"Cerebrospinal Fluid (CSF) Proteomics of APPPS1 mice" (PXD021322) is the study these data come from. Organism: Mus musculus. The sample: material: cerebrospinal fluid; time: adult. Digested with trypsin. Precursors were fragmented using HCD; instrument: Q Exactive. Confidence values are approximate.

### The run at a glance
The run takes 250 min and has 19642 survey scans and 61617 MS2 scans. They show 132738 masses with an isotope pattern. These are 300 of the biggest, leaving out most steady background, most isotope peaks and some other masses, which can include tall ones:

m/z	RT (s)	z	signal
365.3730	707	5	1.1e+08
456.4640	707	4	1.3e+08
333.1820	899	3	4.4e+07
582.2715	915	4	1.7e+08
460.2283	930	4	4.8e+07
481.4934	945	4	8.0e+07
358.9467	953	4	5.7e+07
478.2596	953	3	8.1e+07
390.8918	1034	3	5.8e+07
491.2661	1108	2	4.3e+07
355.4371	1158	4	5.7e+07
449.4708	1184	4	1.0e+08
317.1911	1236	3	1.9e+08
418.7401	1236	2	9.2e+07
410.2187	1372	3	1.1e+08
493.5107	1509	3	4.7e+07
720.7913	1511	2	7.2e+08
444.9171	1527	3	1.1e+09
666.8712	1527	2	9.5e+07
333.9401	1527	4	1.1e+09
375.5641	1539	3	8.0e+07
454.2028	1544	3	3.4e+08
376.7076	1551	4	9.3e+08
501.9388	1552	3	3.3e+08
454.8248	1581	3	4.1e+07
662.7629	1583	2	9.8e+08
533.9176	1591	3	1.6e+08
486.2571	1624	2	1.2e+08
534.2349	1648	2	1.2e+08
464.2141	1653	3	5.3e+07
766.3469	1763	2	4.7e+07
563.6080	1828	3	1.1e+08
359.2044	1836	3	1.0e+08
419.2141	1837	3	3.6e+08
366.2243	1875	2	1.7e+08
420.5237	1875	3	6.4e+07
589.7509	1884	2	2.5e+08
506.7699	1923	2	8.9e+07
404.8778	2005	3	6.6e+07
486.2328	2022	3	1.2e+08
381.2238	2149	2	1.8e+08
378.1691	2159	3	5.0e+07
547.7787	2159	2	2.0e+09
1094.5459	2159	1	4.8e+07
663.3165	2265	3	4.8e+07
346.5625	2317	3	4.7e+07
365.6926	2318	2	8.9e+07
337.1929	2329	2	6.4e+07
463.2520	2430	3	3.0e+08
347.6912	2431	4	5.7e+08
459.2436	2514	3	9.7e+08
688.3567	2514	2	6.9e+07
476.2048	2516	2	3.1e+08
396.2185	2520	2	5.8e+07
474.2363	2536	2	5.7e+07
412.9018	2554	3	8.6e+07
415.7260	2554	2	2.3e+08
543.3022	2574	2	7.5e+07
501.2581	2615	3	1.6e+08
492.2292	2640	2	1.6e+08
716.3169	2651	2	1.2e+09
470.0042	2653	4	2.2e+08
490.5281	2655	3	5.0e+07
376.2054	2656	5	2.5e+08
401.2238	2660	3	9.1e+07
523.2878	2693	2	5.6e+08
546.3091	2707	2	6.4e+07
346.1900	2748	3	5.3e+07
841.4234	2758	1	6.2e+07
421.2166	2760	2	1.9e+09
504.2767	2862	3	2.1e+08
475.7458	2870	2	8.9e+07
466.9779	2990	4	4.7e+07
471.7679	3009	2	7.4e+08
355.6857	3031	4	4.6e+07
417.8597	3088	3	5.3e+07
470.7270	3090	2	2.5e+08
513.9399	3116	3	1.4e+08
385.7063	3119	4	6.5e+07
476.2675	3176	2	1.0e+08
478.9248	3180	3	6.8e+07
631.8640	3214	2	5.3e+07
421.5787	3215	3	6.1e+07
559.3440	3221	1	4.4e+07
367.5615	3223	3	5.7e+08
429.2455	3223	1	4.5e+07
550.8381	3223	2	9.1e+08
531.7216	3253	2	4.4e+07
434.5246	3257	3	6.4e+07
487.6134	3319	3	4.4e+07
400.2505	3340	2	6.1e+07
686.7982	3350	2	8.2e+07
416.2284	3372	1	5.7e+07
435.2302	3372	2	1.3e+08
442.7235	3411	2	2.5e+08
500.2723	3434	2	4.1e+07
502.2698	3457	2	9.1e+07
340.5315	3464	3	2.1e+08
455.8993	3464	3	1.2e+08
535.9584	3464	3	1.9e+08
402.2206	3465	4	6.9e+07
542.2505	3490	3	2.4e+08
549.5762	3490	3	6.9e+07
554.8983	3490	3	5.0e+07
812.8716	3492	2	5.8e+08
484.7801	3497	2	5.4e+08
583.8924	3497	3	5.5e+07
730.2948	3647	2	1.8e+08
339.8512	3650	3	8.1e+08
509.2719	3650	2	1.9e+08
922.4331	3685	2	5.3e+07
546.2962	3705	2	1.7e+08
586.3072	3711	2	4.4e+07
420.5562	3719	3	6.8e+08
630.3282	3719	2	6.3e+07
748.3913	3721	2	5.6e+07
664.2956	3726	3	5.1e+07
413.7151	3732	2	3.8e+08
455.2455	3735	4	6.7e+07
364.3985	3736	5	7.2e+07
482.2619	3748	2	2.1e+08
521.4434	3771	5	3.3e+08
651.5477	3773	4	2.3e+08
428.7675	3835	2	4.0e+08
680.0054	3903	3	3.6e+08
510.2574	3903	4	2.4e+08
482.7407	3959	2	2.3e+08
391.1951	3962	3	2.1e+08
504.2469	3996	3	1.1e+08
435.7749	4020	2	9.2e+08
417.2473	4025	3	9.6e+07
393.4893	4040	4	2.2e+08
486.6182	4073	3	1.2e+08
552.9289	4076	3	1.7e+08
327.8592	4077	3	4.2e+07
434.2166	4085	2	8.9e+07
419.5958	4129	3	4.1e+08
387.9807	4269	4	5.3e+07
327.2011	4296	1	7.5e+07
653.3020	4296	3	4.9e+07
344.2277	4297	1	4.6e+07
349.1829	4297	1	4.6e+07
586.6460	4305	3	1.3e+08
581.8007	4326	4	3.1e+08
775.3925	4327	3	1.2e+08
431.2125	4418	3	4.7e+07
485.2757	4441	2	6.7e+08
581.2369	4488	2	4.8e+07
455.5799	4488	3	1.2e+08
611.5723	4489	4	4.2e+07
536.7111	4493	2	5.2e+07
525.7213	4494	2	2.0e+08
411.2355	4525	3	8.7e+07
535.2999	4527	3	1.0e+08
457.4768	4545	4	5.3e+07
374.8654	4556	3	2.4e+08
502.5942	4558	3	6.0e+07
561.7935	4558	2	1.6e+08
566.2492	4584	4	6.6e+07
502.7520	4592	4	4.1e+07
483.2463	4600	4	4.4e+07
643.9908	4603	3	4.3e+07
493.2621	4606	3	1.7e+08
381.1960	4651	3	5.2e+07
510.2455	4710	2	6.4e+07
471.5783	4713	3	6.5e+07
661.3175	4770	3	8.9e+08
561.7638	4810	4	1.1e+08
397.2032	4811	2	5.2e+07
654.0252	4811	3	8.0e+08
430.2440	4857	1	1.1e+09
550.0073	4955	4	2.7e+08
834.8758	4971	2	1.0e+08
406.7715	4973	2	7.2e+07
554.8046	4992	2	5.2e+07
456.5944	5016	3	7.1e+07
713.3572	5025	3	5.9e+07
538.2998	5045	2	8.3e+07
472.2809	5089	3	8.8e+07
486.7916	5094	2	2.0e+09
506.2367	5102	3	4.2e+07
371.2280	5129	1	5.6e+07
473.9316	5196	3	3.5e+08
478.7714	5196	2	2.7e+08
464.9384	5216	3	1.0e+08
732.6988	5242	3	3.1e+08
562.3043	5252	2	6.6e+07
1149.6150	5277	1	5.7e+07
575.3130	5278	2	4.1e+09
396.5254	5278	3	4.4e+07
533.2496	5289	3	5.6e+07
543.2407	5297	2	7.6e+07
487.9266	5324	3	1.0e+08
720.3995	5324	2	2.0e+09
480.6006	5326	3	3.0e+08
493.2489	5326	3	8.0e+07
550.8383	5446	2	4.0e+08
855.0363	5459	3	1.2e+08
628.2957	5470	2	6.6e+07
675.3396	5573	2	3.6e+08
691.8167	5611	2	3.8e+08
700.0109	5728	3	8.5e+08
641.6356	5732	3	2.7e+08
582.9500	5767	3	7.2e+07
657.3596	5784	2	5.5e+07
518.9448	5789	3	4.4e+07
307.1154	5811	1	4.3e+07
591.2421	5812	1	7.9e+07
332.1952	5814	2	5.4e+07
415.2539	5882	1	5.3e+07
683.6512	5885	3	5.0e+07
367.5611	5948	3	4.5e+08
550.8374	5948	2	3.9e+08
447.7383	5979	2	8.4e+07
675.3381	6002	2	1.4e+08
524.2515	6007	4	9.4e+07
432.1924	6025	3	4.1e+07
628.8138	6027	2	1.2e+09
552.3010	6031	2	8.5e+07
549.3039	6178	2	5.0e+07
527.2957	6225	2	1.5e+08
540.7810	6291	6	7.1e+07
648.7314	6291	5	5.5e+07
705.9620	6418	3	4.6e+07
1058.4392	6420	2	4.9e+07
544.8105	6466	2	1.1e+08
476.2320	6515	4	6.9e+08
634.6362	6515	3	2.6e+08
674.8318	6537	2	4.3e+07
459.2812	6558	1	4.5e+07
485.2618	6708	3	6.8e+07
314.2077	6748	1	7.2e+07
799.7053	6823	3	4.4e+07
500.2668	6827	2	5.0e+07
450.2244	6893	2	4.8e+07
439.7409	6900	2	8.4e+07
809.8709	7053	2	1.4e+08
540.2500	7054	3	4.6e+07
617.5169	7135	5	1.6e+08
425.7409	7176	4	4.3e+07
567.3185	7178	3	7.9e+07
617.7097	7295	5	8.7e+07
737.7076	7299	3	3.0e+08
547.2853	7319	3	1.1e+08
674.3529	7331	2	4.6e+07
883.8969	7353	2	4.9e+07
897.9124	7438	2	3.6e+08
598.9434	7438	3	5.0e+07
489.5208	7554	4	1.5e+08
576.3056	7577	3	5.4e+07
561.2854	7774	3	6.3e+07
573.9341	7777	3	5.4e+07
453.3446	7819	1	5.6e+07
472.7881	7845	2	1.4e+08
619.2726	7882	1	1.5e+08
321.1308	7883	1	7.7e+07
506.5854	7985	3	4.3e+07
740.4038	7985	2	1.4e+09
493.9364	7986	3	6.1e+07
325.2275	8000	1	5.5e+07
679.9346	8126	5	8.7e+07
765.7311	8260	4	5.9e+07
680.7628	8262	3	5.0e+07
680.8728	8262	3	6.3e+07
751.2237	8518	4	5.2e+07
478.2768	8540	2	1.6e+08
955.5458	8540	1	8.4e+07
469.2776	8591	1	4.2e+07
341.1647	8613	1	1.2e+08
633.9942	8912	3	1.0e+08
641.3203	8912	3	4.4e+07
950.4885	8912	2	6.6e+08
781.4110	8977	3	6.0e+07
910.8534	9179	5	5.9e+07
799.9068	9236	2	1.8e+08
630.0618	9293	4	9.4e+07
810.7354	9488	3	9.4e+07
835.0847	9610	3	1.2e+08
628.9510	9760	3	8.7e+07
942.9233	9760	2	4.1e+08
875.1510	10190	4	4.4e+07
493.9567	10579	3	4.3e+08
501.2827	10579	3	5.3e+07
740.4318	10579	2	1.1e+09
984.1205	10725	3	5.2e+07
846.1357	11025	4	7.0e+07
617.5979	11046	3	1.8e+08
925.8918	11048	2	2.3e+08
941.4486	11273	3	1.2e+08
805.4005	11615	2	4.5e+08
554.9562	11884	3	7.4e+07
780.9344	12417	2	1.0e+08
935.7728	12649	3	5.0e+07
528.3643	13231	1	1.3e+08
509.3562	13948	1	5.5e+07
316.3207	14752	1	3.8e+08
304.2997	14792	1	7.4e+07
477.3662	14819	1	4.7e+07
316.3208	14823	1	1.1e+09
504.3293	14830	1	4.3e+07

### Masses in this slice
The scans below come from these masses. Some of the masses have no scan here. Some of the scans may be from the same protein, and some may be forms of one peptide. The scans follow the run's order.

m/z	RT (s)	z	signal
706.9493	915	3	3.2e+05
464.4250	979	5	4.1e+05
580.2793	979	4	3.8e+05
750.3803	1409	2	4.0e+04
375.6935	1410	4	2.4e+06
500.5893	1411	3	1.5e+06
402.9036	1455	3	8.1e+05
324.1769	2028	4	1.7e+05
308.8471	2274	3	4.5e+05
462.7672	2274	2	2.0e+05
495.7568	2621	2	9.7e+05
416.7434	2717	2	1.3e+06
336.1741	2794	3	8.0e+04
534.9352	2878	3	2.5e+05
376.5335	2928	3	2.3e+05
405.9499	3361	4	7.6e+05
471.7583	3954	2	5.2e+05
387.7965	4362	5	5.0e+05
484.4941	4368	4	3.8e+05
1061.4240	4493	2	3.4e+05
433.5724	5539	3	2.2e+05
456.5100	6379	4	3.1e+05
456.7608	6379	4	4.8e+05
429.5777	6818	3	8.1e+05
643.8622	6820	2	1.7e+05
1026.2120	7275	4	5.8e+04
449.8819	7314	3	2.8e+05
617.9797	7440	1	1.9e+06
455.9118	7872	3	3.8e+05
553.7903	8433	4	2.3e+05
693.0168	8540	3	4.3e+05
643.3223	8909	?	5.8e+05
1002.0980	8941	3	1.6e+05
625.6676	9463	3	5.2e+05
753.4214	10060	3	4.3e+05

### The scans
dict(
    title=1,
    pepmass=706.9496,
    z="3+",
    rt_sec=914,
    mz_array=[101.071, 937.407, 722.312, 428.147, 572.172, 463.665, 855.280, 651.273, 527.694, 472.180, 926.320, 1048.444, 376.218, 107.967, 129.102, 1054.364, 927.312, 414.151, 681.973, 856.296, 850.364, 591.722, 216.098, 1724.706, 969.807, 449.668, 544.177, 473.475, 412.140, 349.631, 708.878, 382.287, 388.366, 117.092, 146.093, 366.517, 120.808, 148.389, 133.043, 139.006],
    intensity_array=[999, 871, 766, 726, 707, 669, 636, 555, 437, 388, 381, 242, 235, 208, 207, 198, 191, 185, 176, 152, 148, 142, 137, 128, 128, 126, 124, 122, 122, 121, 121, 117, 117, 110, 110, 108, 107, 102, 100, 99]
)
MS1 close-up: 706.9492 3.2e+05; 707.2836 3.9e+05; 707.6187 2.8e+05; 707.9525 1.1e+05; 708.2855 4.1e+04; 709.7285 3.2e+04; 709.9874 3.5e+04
Candidate sequences:
1. C[Carbamidomethyl]GGHC[Carbamidomethyl]PGEAQQSQAC[Carbamidomethyl]DTQK (confidence 99%)
Assigned peaks: 101.071: imm Q, 129.102: y1-H2O, 133.043: a1, 216.098: QS internal, 376.218: y3, 412.140: b4, 428.147: b8++, 463.665: b9++, 527.694: b10++, 544.177: a5, 572.172: b5, 591.722: b11++, 651.273: y5, 722.312: y6, 850.364: y7, 855.280: b8, 926.320: b9, 937.407: y8, 1048.444: y9-NH3, 1054.364: b10

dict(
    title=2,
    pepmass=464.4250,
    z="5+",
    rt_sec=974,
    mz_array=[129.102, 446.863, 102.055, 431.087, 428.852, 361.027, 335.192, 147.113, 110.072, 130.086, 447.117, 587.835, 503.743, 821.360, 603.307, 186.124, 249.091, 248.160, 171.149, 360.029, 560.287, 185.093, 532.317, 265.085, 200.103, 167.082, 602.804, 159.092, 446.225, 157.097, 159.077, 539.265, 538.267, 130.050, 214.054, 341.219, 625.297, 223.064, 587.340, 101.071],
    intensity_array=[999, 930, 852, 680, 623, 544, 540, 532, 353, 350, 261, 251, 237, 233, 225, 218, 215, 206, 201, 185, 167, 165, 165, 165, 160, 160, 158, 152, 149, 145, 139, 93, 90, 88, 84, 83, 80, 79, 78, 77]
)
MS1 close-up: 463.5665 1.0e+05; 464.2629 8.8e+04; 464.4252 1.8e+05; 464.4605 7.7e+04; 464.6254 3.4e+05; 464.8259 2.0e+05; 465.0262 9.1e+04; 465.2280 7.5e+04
Candidate sequences:
1. TM[Oxidation]VVHEKQDDLGKGGNEESTK (confidence 90%)
Assigned peaks: 101.071: imm Q, 102.055: imm E, 110.072: imm H, 129.102: y1-H2O, 130.086: y1-NH3, 147.113: y1, 159.092: y3-H2O++, 185.093: b2-CH4SO, 248.160: y2, 249.091: b2, 335.192: y3, 446.225: y4-H2O, 503.743: y10++, 560.287: y11++, 821.360: y8

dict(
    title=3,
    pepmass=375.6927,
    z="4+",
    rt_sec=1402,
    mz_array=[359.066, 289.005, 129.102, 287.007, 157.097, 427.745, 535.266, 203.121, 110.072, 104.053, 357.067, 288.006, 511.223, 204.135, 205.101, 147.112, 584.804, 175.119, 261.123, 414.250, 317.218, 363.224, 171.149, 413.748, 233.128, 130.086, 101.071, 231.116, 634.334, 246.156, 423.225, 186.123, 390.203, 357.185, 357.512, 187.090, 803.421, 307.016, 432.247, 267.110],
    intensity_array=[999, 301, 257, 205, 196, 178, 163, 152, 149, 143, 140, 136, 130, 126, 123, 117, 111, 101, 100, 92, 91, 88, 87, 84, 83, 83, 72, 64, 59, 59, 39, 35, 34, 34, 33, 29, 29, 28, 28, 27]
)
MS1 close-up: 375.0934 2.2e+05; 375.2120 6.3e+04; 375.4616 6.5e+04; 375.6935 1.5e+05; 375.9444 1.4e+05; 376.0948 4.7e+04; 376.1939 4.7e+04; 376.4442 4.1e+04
Candidate sequences:
1. TMVVHEKQDDLGK (confidence 99%)
Assigned peaks: 101.071: imm Q, 104.053: imm M, 110.072: imm H, 129.102: y1-H2O, 130.086: y1-NH3, 147.112: y1, 186.123: y2-H2O, 204.135: y2, 205.101: a2, 317.218: y3, 357.185: y9+++, 390.203: y10+++, 423.225: y11+++, 432.247: y4, 535.266: y9++, 584.804: y10++, 634.334: y11++, 803.421: y7

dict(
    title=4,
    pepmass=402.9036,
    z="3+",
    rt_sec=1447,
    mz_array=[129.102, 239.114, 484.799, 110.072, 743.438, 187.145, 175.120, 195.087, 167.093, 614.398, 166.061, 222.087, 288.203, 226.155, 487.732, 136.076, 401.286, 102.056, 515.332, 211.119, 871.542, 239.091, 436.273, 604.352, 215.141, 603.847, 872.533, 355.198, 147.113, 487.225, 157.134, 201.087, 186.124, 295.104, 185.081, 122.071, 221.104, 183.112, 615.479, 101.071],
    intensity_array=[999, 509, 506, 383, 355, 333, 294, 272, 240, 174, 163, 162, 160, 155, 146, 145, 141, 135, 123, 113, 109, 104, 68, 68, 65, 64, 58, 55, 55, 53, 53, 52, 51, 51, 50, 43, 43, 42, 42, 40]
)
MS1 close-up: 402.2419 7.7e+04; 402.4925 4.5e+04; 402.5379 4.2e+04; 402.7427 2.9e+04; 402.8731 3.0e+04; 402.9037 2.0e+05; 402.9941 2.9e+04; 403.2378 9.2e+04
Candidate sequences:
1. THPKEVNILR (confidence 99%)
Assigned peaks: 102.056: imm E, 110.072: imm H, 175.120: y1, 211.119: a2, 221.104: b2-H2O, 226.155: PK internal, 239.114: b2, 288.203: y2, 355.198: PKE internal, 401.286: y3, 436.273: y7++, 484.799: y8++, 515.332: y4, 614.398: y5, 743.438: y6, 871.542: y7

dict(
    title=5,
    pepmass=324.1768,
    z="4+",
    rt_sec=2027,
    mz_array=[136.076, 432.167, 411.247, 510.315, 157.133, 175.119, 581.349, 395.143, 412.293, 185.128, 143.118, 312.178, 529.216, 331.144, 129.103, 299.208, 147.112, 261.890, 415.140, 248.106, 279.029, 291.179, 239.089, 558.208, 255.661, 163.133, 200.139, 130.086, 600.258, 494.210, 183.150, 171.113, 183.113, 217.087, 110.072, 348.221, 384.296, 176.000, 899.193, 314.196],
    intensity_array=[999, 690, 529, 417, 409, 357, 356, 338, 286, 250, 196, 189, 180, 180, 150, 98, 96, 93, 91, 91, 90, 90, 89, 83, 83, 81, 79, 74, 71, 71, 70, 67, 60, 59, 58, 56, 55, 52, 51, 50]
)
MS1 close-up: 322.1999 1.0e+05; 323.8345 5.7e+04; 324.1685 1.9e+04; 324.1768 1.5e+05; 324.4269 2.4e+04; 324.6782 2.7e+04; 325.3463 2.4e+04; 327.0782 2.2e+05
Candidate sequences:
1. C[Carbamidomethyl]RDPALAVVHR (confidence 99%)
Assigned peaks: 110.072: imm H, 143.118: AV-CO internal, 157.133: AL-CO internal, 171.113: AV internal, 175.119: y1, 185.128: AL internal, 255.661: y4++, 291.179: y5++, 312.178: y2, 411.247: y3, 415.140: b3-NH3, 432.167: b3, 510.315: y4, 529.216: b4, 581.349: y5, 600.258: b5

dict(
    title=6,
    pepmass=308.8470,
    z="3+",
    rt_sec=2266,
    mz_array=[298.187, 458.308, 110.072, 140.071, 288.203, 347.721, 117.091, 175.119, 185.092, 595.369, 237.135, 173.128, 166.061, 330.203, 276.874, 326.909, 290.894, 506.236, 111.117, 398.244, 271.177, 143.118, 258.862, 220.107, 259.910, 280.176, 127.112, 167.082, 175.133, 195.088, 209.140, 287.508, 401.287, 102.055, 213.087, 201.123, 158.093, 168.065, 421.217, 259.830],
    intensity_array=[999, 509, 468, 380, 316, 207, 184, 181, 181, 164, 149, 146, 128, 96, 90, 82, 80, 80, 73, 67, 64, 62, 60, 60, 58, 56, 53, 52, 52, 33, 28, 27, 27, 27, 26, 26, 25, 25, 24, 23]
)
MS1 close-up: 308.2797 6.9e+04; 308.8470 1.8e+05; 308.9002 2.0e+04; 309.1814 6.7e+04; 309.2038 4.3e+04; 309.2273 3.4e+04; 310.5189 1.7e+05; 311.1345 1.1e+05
Candidate sequences:
1. ETVHGLLR (confidence 99%)
Assigned peaks: 102.055: a1, 110.072: imm H, 158.093: y1-NH3, 173.128: TV-CO internal, 175.119: y1, 195.088: HG internal, 201.123: TV internal, 209.140: VH-CO internal, 213.087: b2-H2O, 237.135: VH internal, 271.177: y2-NH3, 288.203: y2, 298.187: y5++, 347.721: y6++, 398.244: y7++, 401.287: y3, 458.308: y4, 506.236: b5-H2O, 595.369: y5

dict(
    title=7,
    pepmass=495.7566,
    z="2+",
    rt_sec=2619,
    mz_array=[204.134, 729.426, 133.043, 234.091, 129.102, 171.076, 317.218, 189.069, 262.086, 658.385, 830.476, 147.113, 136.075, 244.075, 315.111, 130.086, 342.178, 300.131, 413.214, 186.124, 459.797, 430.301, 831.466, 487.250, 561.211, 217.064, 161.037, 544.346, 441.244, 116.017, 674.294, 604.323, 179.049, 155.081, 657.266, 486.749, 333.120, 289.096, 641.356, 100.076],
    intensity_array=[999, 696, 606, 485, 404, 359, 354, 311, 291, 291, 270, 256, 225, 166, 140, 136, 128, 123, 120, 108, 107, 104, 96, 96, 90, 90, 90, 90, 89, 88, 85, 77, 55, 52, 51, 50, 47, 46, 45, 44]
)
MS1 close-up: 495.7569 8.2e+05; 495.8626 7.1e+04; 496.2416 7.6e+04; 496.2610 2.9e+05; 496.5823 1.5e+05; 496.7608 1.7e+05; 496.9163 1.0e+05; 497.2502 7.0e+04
Candidate sequences:
1. C[Carbamidomethyl]TANNLLGK (confidence 99%)
Assigned peaks: 129.102: y1-H2O, 130.086: y1-NH3, 133.043: a1, 147.113: y1, 186.124: y2-H2O, 204.134: y2, 234.091: a2, 244.075: b2-H2O, 262.086: b2, 300.131: ANN internal, 315.111: b3-H2O, 317.218: y3, 333.120: b3, 342.178: NNL internal, 413.214: ANNL internal, 430.301: y4, 486.749: precursor-H2O++, 544.346: y5, 561.211: b5, 641.356: y6-NH3, 657.266: b6-NH3, 658.385: y6, 674.294: b6, 729.426: y7, 830.476: y8

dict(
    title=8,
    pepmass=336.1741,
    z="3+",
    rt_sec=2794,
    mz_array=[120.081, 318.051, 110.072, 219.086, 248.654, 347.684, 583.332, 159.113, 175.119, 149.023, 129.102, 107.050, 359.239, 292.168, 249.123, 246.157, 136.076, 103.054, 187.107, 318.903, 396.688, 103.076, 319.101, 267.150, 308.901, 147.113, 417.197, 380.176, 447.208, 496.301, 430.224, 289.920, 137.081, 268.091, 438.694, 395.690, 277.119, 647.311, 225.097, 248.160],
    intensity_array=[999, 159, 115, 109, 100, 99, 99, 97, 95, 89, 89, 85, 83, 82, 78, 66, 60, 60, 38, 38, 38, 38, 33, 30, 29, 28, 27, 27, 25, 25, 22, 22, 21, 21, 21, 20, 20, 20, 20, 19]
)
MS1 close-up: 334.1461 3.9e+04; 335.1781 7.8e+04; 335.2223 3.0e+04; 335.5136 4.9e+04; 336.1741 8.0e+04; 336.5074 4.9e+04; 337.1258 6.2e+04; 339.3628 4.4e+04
Candidate sequences:
1. FFESHIAR (confidence 99%)
Assigned peaks: 110.072: imm H, 120.081: imm F, 175.119: y1, 225.097: SH internal, 246.157: y2, 248.654: y4++, 249.123: FE-CO internal, 267.150: a2, 277.119: FE internal, 292.168: y5++, 347.684: y6-H2O++, 359.239: y3, 430.224: y7++, 496.301: y4, 583.332: y5

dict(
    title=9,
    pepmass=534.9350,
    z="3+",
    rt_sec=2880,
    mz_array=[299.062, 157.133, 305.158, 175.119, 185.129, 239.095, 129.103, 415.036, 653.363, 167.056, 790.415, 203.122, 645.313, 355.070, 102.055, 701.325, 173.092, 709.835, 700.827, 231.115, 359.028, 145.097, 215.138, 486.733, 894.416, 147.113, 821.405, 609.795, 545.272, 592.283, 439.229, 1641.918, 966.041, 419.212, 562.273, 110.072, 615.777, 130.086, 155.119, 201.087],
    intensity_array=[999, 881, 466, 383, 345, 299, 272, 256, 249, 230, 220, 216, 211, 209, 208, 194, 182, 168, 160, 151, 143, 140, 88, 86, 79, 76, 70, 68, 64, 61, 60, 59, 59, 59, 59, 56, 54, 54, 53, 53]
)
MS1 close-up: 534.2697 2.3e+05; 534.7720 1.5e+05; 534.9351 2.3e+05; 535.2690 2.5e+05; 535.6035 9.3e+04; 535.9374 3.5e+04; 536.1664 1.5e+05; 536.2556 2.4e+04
Candidate sequences:
1. ALEAENNAHTIYTR (confidence 99%)
Assigned peaks: 102.055: imm E, 110.072: imm H, 157.133: a2, 175.119: y1, 185.129: b2, 439.229: y3, 545.272: y9++, 609.795: y10++, 645.313: y11++, 653.363: y5, 700.827: y12-H2O++, 701.325: y12-NH3++, 709.835: y12++, 790.415: y6

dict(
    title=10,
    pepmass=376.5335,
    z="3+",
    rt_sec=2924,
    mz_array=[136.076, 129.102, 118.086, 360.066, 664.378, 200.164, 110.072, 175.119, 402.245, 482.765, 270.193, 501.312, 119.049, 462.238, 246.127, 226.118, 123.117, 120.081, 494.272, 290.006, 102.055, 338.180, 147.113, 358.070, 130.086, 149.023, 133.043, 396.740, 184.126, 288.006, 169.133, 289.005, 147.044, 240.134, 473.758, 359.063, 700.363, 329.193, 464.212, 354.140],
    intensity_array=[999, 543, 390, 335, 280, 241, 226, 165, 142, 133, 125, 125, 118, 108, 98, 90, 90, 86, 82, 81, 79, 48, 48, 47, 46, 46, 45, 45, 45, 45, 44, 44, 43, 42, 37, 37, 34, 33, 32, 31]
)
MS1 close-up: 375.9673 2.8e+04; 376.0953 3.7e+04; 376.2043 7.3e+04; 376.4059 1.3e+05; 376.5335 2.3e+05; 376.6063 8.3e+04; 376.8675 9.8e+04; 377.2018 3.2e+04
Candidate sequences:
1. YGDKYVNLR (confidence 99%)
Assigned peaks: 136.076: imm Y, 175.119: y1, 270.193: y2-H2O, 396.740: y6++, 402.245: y3, 464.212: b4, 473.758: y8-H2O++, 482.765: y8++, 501.312: y4, 664.378: y5

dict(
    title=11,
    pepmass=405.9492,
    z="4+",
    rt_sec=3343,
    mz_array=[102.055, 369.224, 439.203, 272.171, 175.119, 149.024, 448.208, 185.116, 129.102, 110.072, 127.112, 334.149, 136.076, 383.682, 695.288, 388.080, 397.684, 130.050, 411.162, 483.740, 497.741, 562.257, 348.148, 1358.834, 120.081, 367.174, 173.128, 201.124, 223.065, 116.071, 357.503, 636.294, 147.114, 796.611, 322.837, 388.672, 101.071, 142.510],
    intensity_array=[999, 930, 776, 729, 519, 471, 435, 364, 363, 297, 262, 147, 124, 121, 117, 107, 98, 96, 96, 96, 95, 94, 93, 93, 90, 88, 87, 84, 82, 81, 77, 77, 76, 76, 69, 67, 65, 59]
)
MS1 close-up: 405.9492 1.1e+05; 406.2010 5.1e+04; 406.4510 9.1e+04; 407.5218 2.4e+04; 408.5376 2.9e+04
Candidate sequences:
1. ASHDFHVTVEEPPR (confidence 99%)
Assigned peaks: 102.055: imm E, 110.072: imm H, 120.081: imm F, 173.128: VT-CO internal, 175.119: y1, 185.116: y3++, 201.124: VT internal, 272.171: y2, 348.148: b6++, 369.224: y3, 388.672: b7-H2O++, 397.684: b7++, 411.162: b4, 439.203: b8-H2O++, 448.208: b8++, 497.741: b9++, 562.257: b10++, 695.288: b6

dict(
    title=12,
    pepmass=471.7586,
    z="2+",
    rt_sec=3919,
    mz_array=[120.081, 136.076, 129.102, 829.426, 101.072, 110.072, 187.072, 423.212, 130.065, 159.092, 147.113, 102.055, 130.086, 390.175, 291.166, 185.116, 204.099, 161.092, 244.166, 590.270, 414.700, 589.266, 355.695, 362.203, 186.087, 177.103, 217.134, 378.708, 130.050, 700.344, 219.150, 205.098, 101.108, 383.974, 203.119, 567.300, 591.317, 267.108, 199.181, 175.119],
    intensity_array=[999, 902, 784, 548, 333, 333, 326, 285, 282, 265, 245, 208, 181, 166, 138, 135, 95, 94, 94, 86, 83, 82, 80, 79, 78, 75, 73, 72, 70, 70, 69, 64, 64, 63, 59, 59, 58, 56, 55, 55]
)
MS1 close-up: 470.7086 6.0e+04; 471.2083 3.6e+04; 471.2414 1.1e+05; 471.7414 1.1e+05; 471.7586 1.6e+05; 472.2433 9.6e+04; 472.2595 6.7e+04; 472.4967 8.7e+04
Candidate sequences: none found

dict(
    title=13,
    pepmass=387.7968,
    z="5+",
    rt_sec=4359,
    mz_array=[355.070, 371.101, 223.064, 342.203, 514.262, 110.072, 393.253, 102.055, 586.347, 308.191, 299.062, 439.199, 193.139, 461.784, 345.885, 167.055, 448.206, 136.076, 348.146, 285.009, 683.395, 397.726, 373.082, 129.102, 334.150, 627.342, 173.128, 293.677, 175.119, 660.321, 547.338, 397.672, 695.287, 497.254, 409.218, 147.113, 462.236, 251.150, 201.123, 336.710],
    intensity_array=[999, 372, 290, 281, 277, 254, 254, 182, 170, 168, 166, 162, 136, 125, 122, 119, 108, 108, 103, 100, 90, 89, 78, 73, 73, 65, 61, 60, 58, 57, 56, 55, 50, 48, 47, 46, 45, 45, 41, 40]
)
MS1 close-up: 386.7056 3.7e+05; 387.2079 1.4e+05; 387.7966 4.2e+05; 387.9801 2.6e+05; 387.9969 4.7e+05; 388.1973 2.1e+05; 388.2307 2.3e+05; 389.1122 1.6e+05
Compared with scan 11, the neutral mass is about 314.18 Da heavier. Shared peaks include scan 11's b6, b6++ and b8++. Moved by the same mass, divided by the ion's charge: scan 11's y2 to 586.347 (y4 here), y3 to 683.395 (y5 here), y3++ to 342.203 (y5++ here).
Candidate sequences:
1. ASHDFHVTVEEPPRWK (confidence 90%)
Assigned peaks: 102.055: imm E, 110.072: imm H, 129.102: y1-H2O, 147.113: y1, 293.677: y4++, 342.203: y5++, 348.146: b6++, 397.726: y6-H2O++, 439.199: b8-H2O++, 448.206: b8++, 462.236: y7-H2O++, 586.347: y4, 683.395: y5, 695.287: b6

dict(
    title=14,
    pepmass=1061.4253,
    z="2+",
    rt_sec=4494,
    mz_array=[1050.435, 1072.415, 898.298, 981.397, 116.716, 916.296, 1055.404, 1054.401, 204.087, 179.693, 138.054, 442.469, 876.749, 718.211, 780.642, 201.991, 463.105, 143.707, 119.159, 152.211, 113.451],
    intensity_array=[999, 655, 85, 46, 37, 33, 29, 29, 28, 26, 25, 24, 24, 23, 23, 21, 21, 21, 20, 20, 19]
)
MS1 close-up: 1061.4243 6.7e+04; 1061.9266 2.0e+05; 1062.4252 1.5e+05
Candidate sequences: no reliable match

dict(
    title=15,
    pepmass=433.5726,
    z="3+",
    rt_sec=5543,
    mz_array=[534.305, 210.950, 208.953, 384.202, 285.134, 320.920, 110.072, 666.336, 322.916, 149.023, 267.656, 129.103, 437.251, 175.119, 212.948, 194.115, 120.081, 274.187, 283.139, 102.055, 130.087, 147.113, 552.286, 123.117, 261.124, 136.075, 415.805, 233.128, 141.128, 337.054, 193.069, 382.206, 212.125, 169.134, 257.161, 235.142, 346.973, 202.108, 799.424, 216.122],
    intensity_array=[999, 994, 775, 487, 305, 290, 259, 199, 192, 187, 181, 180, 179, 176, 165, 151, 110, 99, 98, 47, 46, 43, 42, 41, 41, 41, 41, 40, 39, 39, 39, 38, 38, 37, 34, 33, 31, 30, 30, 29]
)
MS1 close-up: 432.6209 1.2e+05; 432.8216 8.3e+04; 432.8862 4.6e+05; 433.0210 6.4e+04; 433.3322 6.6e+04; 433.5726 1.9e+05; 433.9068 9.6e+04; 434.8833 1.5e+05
Candidate sequences:
1. FHVPANVPYVR (confidence 99%)
Assigned peaks: 110.072: imm H, 120.081: imm F, 136.075: imm Y, 175.119: y1, 233.128: PY-CO internal, 257.161: y2-NH3, 261.124: PY internal, 267.656: y4++, 274.187: y2, 283.139: PAN internal, 285.134: b2, 382.206: VPAN internal, 384.202: b3, 437.251: y3, 534.305: y4, 552.286: b5, 666.336: b6

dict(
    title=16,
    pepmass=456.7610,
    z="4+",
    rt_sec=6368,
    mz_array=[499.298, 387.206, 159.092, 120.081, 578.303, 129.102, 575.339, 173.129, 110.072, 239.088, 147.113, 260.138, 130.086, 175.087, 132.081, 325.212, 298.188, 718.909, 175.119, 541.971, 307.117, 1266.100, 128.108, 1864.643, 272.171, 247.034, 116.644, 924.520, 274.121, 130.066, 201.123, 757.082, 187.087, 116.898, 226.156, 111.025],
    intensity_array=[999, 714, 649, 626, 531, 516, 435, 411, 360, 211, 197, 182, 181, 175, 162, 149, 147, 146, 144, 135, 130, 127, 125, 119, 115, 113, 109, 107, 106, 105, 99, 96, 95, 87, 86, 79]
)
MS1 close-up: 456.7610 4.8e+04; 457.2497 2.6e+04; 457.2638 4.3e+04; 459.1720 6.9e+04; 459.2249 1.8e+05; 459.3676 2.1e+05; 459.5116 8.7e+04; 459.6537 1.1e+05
Candidate sequences:
1. VTWSSIPKETVHGLLR isolated at M+1 (confidence 85%)
Assigned peaks: 110.072: imm H, 159.092: imm W, 173.129: a2, 175.119: y1, 201.123: b2, 298.188: y5++, 387.206: b3, 575.339: y10++, 718.909: y13++, 924.520: y8

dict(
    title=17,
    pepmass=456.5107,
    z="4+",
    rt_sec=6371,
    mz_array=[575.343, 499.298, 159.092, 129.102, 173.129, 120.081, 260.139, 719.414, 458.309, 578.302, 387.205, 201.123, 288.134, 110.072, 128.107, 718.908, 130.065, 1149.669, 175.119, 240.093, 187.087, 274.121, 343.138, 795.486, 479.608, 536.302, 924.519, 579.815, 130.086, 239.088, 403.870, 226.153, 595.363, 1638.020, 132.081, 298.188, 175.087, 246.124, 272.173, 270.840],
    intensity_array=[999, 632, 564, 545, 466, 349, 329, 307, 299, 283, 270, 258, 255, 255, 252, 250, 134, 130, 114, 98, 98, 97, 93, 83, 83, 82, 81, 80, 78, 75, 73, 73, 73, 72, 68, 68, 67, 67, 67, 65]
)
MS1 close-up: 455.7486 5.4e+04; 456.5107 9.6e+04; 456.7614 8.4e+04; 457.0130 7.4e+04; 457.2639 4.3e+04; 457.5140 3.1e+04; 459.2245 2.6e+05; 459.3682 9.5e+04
Compared with scan 6, this peptide measures about 898.49 Da heavier. The peaks in common include scan 6's y1, y4, y5 and y5++.
Candidate sequences:
1. VTWSSIPKETVHGLLR (confidence 99%)
Assigned peaks: 110.072: imm H, 159.092: imm W, 173.129: a2, 175.119: y1, 201.123: b2, 226.153: PK internal, 260.139: TW-CO internal, 288.134: TW internal, 298.188: y5++, 387.205: b3, 458.309: y4, 479.608: y13+++, 575.343: y10++, 595.363: y5, 718.908: y13++, 719.414: y13++ isotope, 795.486: y7, 924.519: y8, 1149.669: y10

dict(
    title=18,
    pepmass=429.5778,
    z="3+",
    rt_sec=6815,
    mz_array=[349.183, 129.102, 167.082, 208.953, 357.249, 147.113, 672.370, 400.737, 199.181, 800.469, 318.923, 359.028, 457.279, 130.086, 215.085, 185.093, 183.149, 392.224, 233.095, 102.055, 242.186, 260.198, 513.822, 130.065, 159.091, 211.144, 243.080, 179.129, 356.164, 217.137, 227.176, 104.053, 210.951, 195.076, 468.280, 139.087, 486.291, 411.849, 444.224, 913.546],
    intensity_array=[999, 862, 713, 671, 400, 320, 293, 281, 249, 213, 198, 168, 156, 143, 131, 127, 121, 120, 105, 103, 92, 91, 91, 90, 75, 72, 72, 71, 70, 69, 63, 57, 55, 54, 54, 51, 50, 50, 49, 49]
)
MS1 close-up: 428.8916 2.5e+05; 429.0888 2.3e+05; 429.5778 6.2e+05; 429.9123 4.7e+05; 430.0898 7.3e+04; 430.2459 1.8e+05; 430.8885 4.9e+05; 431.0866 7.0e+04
Candidate sequences:
1. EMIIKWEPLK (confidence 99%)
Assigned peaks: 102.055: a1, 104.053: imm M, 129.102: y1-H2O, 130.086: y1-NH3, 147.113: y1, 159.091: imm W, 179.129: y3++, 233.095: a2, 242.186: y2-H2O, 243.080: b2-H2O, 260.198: y2, 356.164: b3-H2O, 357.249: y3, 392.224: y6-NH3++, 400.737: y6++, 444.224: KWE internal, 457.279: y7++, 468.280: y4-H2O, 486.291: y4, 513.822: y8++, 672.370: y5, 800.469: y6, 913.546: y7

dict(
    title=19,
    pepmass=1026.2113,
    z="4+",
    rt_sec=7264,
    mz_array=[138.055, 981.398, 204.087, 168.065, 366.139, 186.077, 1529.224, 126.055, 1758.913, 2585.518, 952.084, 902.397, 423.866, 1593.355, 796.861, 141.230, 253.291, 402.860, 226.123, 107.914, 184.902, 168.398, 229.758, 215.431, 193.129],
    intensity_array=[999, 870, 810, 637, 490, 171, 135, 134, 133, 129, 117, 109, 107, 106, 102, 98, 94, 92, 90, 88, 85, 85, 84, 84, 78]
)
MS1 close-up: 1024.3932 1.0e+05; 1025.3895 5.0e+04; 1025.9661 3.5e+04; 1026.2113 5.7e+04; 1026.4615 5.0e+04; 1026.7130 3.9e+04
Candidate sequences: unidentified

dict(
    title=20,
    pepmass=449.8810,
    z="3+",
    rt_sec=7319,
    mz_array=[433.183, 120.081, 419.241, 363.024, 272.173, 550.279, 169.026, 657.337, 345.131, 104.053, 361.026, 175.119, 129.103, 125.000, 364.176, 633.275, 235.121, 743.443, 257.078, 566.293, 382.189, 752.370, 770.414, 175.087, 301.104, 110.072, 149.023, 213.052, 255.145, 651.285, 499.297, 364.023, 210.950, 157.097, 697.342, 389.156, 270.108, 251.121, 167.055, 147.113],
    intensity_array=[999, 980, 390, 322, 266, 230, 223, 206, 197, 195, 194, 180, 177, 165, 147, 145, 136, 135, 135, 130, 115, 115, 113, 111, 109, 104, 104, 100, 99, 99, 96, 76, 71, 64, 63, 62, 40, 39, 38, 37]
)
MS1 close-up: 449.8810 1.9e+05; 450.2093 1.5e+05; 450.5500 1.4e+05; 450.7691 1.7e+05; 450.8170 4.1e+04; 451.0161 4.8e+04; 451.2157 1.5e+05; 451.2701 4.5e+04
Candidate sequences:
1. HPFPGDFMFPR (confidence 99%)
Assigned peaks: 104.053: imm M, 110.072: imm H, 120.081: imm F, 175.119: y1, 235.121: b2, 255.145: y2-NH3, 270.108: PGD internal, 272.173: y2, 364.176: b3-H2O, 382.189: b3, 419.241: y3, 550.279: y4, 633.275: b6-H2O, 651.285: b6, 697.342: y5

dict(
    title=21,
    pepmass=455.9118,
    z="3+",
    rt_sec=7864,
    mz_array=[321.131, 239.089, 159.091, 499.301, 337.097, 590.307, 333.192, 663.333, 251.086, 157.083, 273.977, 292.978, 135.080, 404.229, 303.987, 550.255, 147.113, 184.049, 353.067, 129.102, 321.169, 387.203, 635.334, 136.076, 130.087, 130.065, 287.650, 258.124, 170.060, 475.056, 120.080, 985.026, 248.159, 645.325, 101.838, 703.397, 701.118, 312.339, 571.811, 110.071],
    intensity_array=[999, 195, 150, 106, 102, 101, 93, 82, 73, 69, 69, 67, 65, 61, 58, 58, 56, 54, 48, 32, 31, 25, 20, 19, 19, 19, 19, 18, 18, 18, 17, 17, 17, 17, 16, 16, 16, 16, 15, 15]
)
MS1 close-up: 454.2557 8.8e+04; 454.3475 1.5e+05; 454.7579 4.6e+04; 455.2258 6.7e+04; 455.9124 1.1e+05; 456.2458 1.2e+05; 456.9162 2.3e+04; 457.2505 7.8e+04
Candidate sequences:
1. KYEELLWAWK (confidence 99%)
Assigned peaks: 129.102: y1-H2O, 130.087: y1-NH3, 136.076: imm Y, 147.113: y1, 159.091: imm W, 333.192: y2, 387.203: y3-NH3, 404.229: y3, 550.255: b4, 590.307: y4, 645.325: b5-H2O, 663.333: b5, 703.397: y5

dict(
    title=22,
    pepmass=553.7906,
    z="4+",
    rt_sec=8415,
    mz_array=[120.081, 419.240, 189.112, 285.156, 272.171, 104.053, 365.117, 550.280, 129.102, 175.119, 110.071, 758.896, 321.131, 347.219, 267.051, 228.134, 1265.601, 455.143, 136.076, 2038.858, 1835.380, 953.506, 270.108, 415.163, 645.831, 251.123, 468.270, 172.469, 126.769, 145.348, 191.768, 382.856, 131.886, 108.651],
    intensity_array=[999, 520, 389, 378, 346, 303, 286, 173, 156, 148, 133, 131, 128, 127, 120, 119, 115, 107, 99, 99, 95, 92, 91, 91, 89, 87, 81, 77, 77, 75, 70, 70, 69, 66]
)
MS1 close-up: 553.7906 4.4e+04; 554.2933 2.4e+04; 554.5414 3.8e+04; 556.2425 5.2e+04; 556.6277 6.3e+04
Relative to scan 20, the neutral mass is about 864.51 Da heavier. Shared peaks include that scan's y1, y2, y3 and y4.
Candidate sequences:
1. LNGLPIEKHPFPGDFMFPR (confidence 90%)
Assigned peaks: 104.053: imm M, 110.071: imm H, 120.081: imm F, 175.119: y1, 228.134: b2, 270.108: PGD internal, 272.171: y2, 285.156: b3, 419.240: y3, 550.280: y4

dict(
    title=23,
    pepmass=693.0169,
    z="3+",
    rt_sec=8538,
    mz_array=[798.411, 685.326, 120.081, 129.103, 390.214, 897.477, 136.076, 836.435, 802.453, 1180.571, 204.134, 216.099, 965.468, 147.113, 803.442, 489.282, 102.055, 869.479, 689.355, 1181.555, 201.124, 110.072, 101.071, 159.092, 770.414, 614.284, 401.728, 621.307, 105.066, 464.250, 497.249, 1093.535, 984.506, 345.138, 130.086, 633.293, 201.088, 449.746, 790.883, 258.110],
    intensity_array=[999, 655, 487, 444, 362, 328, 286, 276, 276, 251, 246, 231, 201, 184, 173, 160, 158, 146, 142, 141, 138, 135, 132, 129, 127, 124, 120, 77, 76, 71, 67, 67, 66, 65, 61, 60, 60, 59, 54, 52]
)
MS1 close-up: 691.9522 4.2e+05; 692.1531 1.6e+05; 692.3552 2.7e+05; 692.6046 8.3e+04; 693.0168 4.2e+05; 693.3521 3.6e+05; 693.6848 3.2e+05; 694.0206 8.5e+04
Candidate sequences:
1. RQEEAALVSQEFAEVWGK (confidence 99%)
Assigned peaks: 101.071: imm Q, 102.055: imm E, 120.081: imm F, 129.103: y1-H2O, 130.086: y1-NH3, 147.113: y1, 159.092: imm W, 201.088: EA internal, 204.134: y2, 216.099: SQ internal, 258.110: QE internal, 345.138: SQE internal, 390.214: y3, 489.282: y4, 614.284: b5, 621.307: b11++, 685.326: b6, 689.355: y6, 770.414: a7, 798.411: b7, 836.435: y7, 869.479: a8, 897.477: b8, 965.468: y8, 984.506: b9, 1093.535: y9, 1180.571: y10

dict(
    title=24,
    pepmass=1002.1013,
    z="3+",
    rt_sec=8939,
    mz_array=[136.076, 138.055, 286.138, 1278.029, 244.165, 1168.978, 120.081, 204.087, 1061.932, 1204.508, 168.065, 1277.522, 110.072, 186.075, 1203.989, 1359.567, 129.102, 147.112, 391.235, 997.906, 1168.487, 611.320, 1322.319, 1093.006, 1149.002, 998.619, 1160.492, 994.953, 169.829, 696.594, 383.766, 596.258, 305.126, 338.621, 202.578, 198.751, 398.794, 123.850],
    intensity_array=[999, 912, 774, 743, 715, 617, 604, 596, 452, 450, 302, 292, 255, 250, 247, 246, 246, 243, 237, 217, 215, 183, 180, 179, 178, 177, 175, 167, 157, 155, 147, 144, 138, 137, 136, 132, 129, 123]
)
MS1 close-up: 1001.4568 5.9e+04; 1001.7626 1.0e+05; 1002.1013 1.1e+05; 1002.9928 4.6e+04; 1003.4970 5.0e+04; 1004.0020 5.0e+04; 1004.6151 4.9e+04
Candidate sequences:
1. GDLYFAN[Deamidated]VEENDSRNDYC[Carbamidomethyl]C[Carbamidomethyl]FAAFPK isolated at M+1 (confidence 55%)
2. GDLYFANVEENDSRN[Deamidated]DYC[Carbamidomethyl]C[Carbamidomethyl]FAAFPK isolated at M+1 (confidence 15%)
3. GDLYFANVEENDSRNDYC[Carbamidomethyl]C[Carbamidomethyl]FAAFPK isolated at M+2 (confidence 10%)
4. GDLYFANVEEN[Deamidated]DSRNDYC[Carbamidomethyl]C[Carbamidomethyl]FAAFPK isolated at M+1 (confidence 10%)
Assigned peaks, taking the likeliest candidate: 120.081: imm F, 129.102: y1-H2O, 136.076: imm Y, 147.112: y1, 244.165: y2, 286.138: b3, 391.235: y3, 1061.932: y17++, 1168.978: y19++, 1204.508: y20++, 1278.029: y21++, 1359.567: y22++

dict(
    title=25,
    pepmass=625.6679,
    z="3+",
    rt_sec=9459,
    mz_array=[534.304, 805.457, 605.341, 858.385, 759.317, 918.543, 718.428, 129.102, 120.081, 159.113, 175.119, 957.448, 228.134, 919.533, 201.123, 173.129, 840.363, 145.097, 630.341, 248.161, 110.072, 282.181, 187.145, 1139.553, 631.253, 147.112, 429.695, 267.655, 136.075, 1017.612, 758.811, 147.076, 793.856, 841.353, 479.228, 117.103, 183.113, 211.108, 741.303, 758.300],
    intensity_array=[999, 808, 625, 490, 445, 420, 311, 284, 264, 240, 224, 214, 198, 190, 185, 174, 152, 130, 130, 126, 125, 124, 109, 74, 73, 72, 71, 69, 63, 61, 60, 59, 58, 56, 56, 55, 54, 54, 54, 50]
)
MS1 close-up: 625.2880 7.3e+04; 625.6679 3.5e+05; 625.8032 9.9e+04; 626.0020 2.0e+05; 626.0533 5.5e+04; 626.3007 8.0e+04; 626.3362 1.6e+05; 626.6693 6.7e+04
Candidate sequences:
1. VQGEETDVVLSLAPYVR (confidence 99%)
Assigned peaks: 136.075: imm Y, 173.129: LS-CO internal, 175.119: y1, 183.113: LS-H2O internal, 201.123: LS internal, 211.108: b2-NH3, 228.134: b2, 267.655: y4++, 282.181: LAP internal, 534.304: y4, 605.341: y5, 718.428: y6, 741.303: b7-H2O, 759.317: b7, 805.457: y7, 841.353: b8-NH3, 858.385: b8, 918.543: y8, 957.448: b9, 1017.612: y9, 1139.553: b11-H2O

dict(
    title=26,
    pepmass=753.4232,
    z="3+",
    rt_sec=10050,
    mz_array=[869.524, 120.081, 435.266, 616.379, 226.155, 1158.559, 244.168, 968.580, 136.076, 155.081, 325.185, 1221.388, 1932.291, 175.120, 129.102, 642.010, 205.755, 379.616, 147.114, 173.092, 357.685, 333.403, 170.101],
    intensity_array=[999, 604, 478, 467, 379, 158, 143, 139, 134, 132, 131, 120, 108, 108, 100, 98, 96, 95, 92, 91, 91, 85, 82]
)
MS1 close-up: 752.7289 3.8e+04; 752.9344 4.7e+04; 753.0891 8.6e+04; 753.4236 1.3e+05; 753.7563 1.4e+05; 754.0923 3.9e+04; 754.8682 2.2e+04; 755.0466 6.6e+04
Candidate sequences:
1. LGTAVSEEIEFIVPGVPKFPK isolated at M+1 (confidence 90%)
Assigned peaks: 120.081: imm F, 129.102: y1-H2O, 147.114: y1, 155.081: PG internal, 173.092: TA internal, 226.155: y2-H2O, 244.168: y2, 325.185: b4-H2O, 435.266: y8++, 616.379: y5, 869.524: y8, 968.580: y9, 1158.559: b11-H2O

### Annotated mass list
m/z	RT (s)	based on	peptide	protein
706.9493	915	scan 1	C[Carbamidomethyl]GGHC[Carbamidomethyl]PGEAQQSQAC[Carbamidomethyl]DTQK	Cfp
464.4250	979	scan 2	TM[Oxidation]VVHEKQDDLGKGGNEESTK	Sod1
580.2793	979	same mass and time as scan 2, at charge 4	TM[Oxidation]VVHEKQDDLGKGGNEESTK	Sod1
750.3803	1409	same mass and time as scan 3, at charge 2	TMVVHEKQDDLGK	Sod1
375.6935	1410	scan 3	TMVVHEKQDDLGK	Sod1
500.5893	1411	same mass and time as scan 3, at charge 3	TMVVHEKQDDLGK	Sod1
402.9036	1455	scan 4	THPKEVNILR	Chl1
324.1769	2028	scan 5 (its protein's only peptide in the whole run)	C[Carbamidomethyl]RDPALAVVHR	Smoc1 (rests on one peptide)
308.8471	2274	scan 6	ETVHGLLR	Chl1
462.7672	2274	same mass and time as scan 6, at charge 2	ETVHGLLR	Chl1
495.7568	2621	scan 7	C[Carbamidomethyl]TANNLLGK	Chl1
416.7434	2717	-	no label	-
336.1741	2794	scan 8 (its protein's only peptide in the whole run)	FFESHIAR	Cxcl12 (rests on one peptide)
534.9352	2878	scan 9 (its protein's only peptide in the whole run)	ALEAENNAHTIYTR	Sema3e (rests on one peptide)
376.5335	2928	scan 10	YGDKYVNLR	Ace
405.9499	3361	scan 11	ASHDFHVTVEEPPR	Chl1
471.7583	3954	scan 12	no label	-
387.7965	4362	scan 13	ASHDFHVTVEEPPRWK	Chl1
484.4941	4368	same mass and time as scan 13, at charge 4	ASHDFHVTVEEPPRWK	Chl1
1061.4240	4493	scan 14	no label	-
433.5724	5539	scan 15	FHVPANVPYVR	Ace
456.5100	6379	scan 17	VTWSSIPKETVHGLLR	Chl1
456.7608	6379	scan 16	VTWSSIPKETVHGLLR isolated at M+1	Chl1
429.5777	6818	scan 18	EMIIKWEPLK	Chl1
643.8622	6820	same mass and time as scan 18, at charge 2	EMIIKWEPLK	Chl1
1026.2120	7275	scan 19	no label	-
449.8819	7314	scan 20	HPFPGDFMFPR	Chl1
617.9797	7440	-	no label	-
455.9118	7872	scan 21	KYEELLWAWK	Ace
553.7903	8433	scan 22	LNGLPIEKHPFPGDFMFPR	Chl1
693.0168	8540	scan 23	RQEEAALVSQEFAEVWGK	Ace
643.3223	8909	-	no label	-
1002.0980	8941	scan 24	GDLYFAN[Deamidated]VEENDSRNDYC[Carbamidomethyl]C[Carbamidomethyl]FAAFPK isolated at M+1 (uncertain)	Chl1
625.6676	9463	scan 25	VQGEETDVVLSLAPYVR	Chl1
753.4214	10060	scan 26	LGTAVSEEIEFIVPGVPKFPK isolated at M+1	Chl1

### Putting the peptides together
- Scans 2 and 3: 2 peptides of Superoxide dismutase [Cu-Zn] (Sod1, P08228). These scans cover residues 117-137 of its 154 residues.
- Scans 4, 6, 7, 11, 13, 16, 17, 18, 20, 22, 24, 25 and 26: 12 peptides of Neural cell adhesion molecule L1-like protein (Chl1, P70232). These scans cover residues 115-135, 186-210, 310-334, 366-384, 665-681, 727-736, 828-843 and 860-869 of its 1209 residues.
- Scans 10, 15, 21 and 23: 4 peptides of Angiotensin-converting enzyme (Ace, P09470). These scans cover residues 87-104, 271-279, 784-793 and 1122-1132 of its 1312 residues.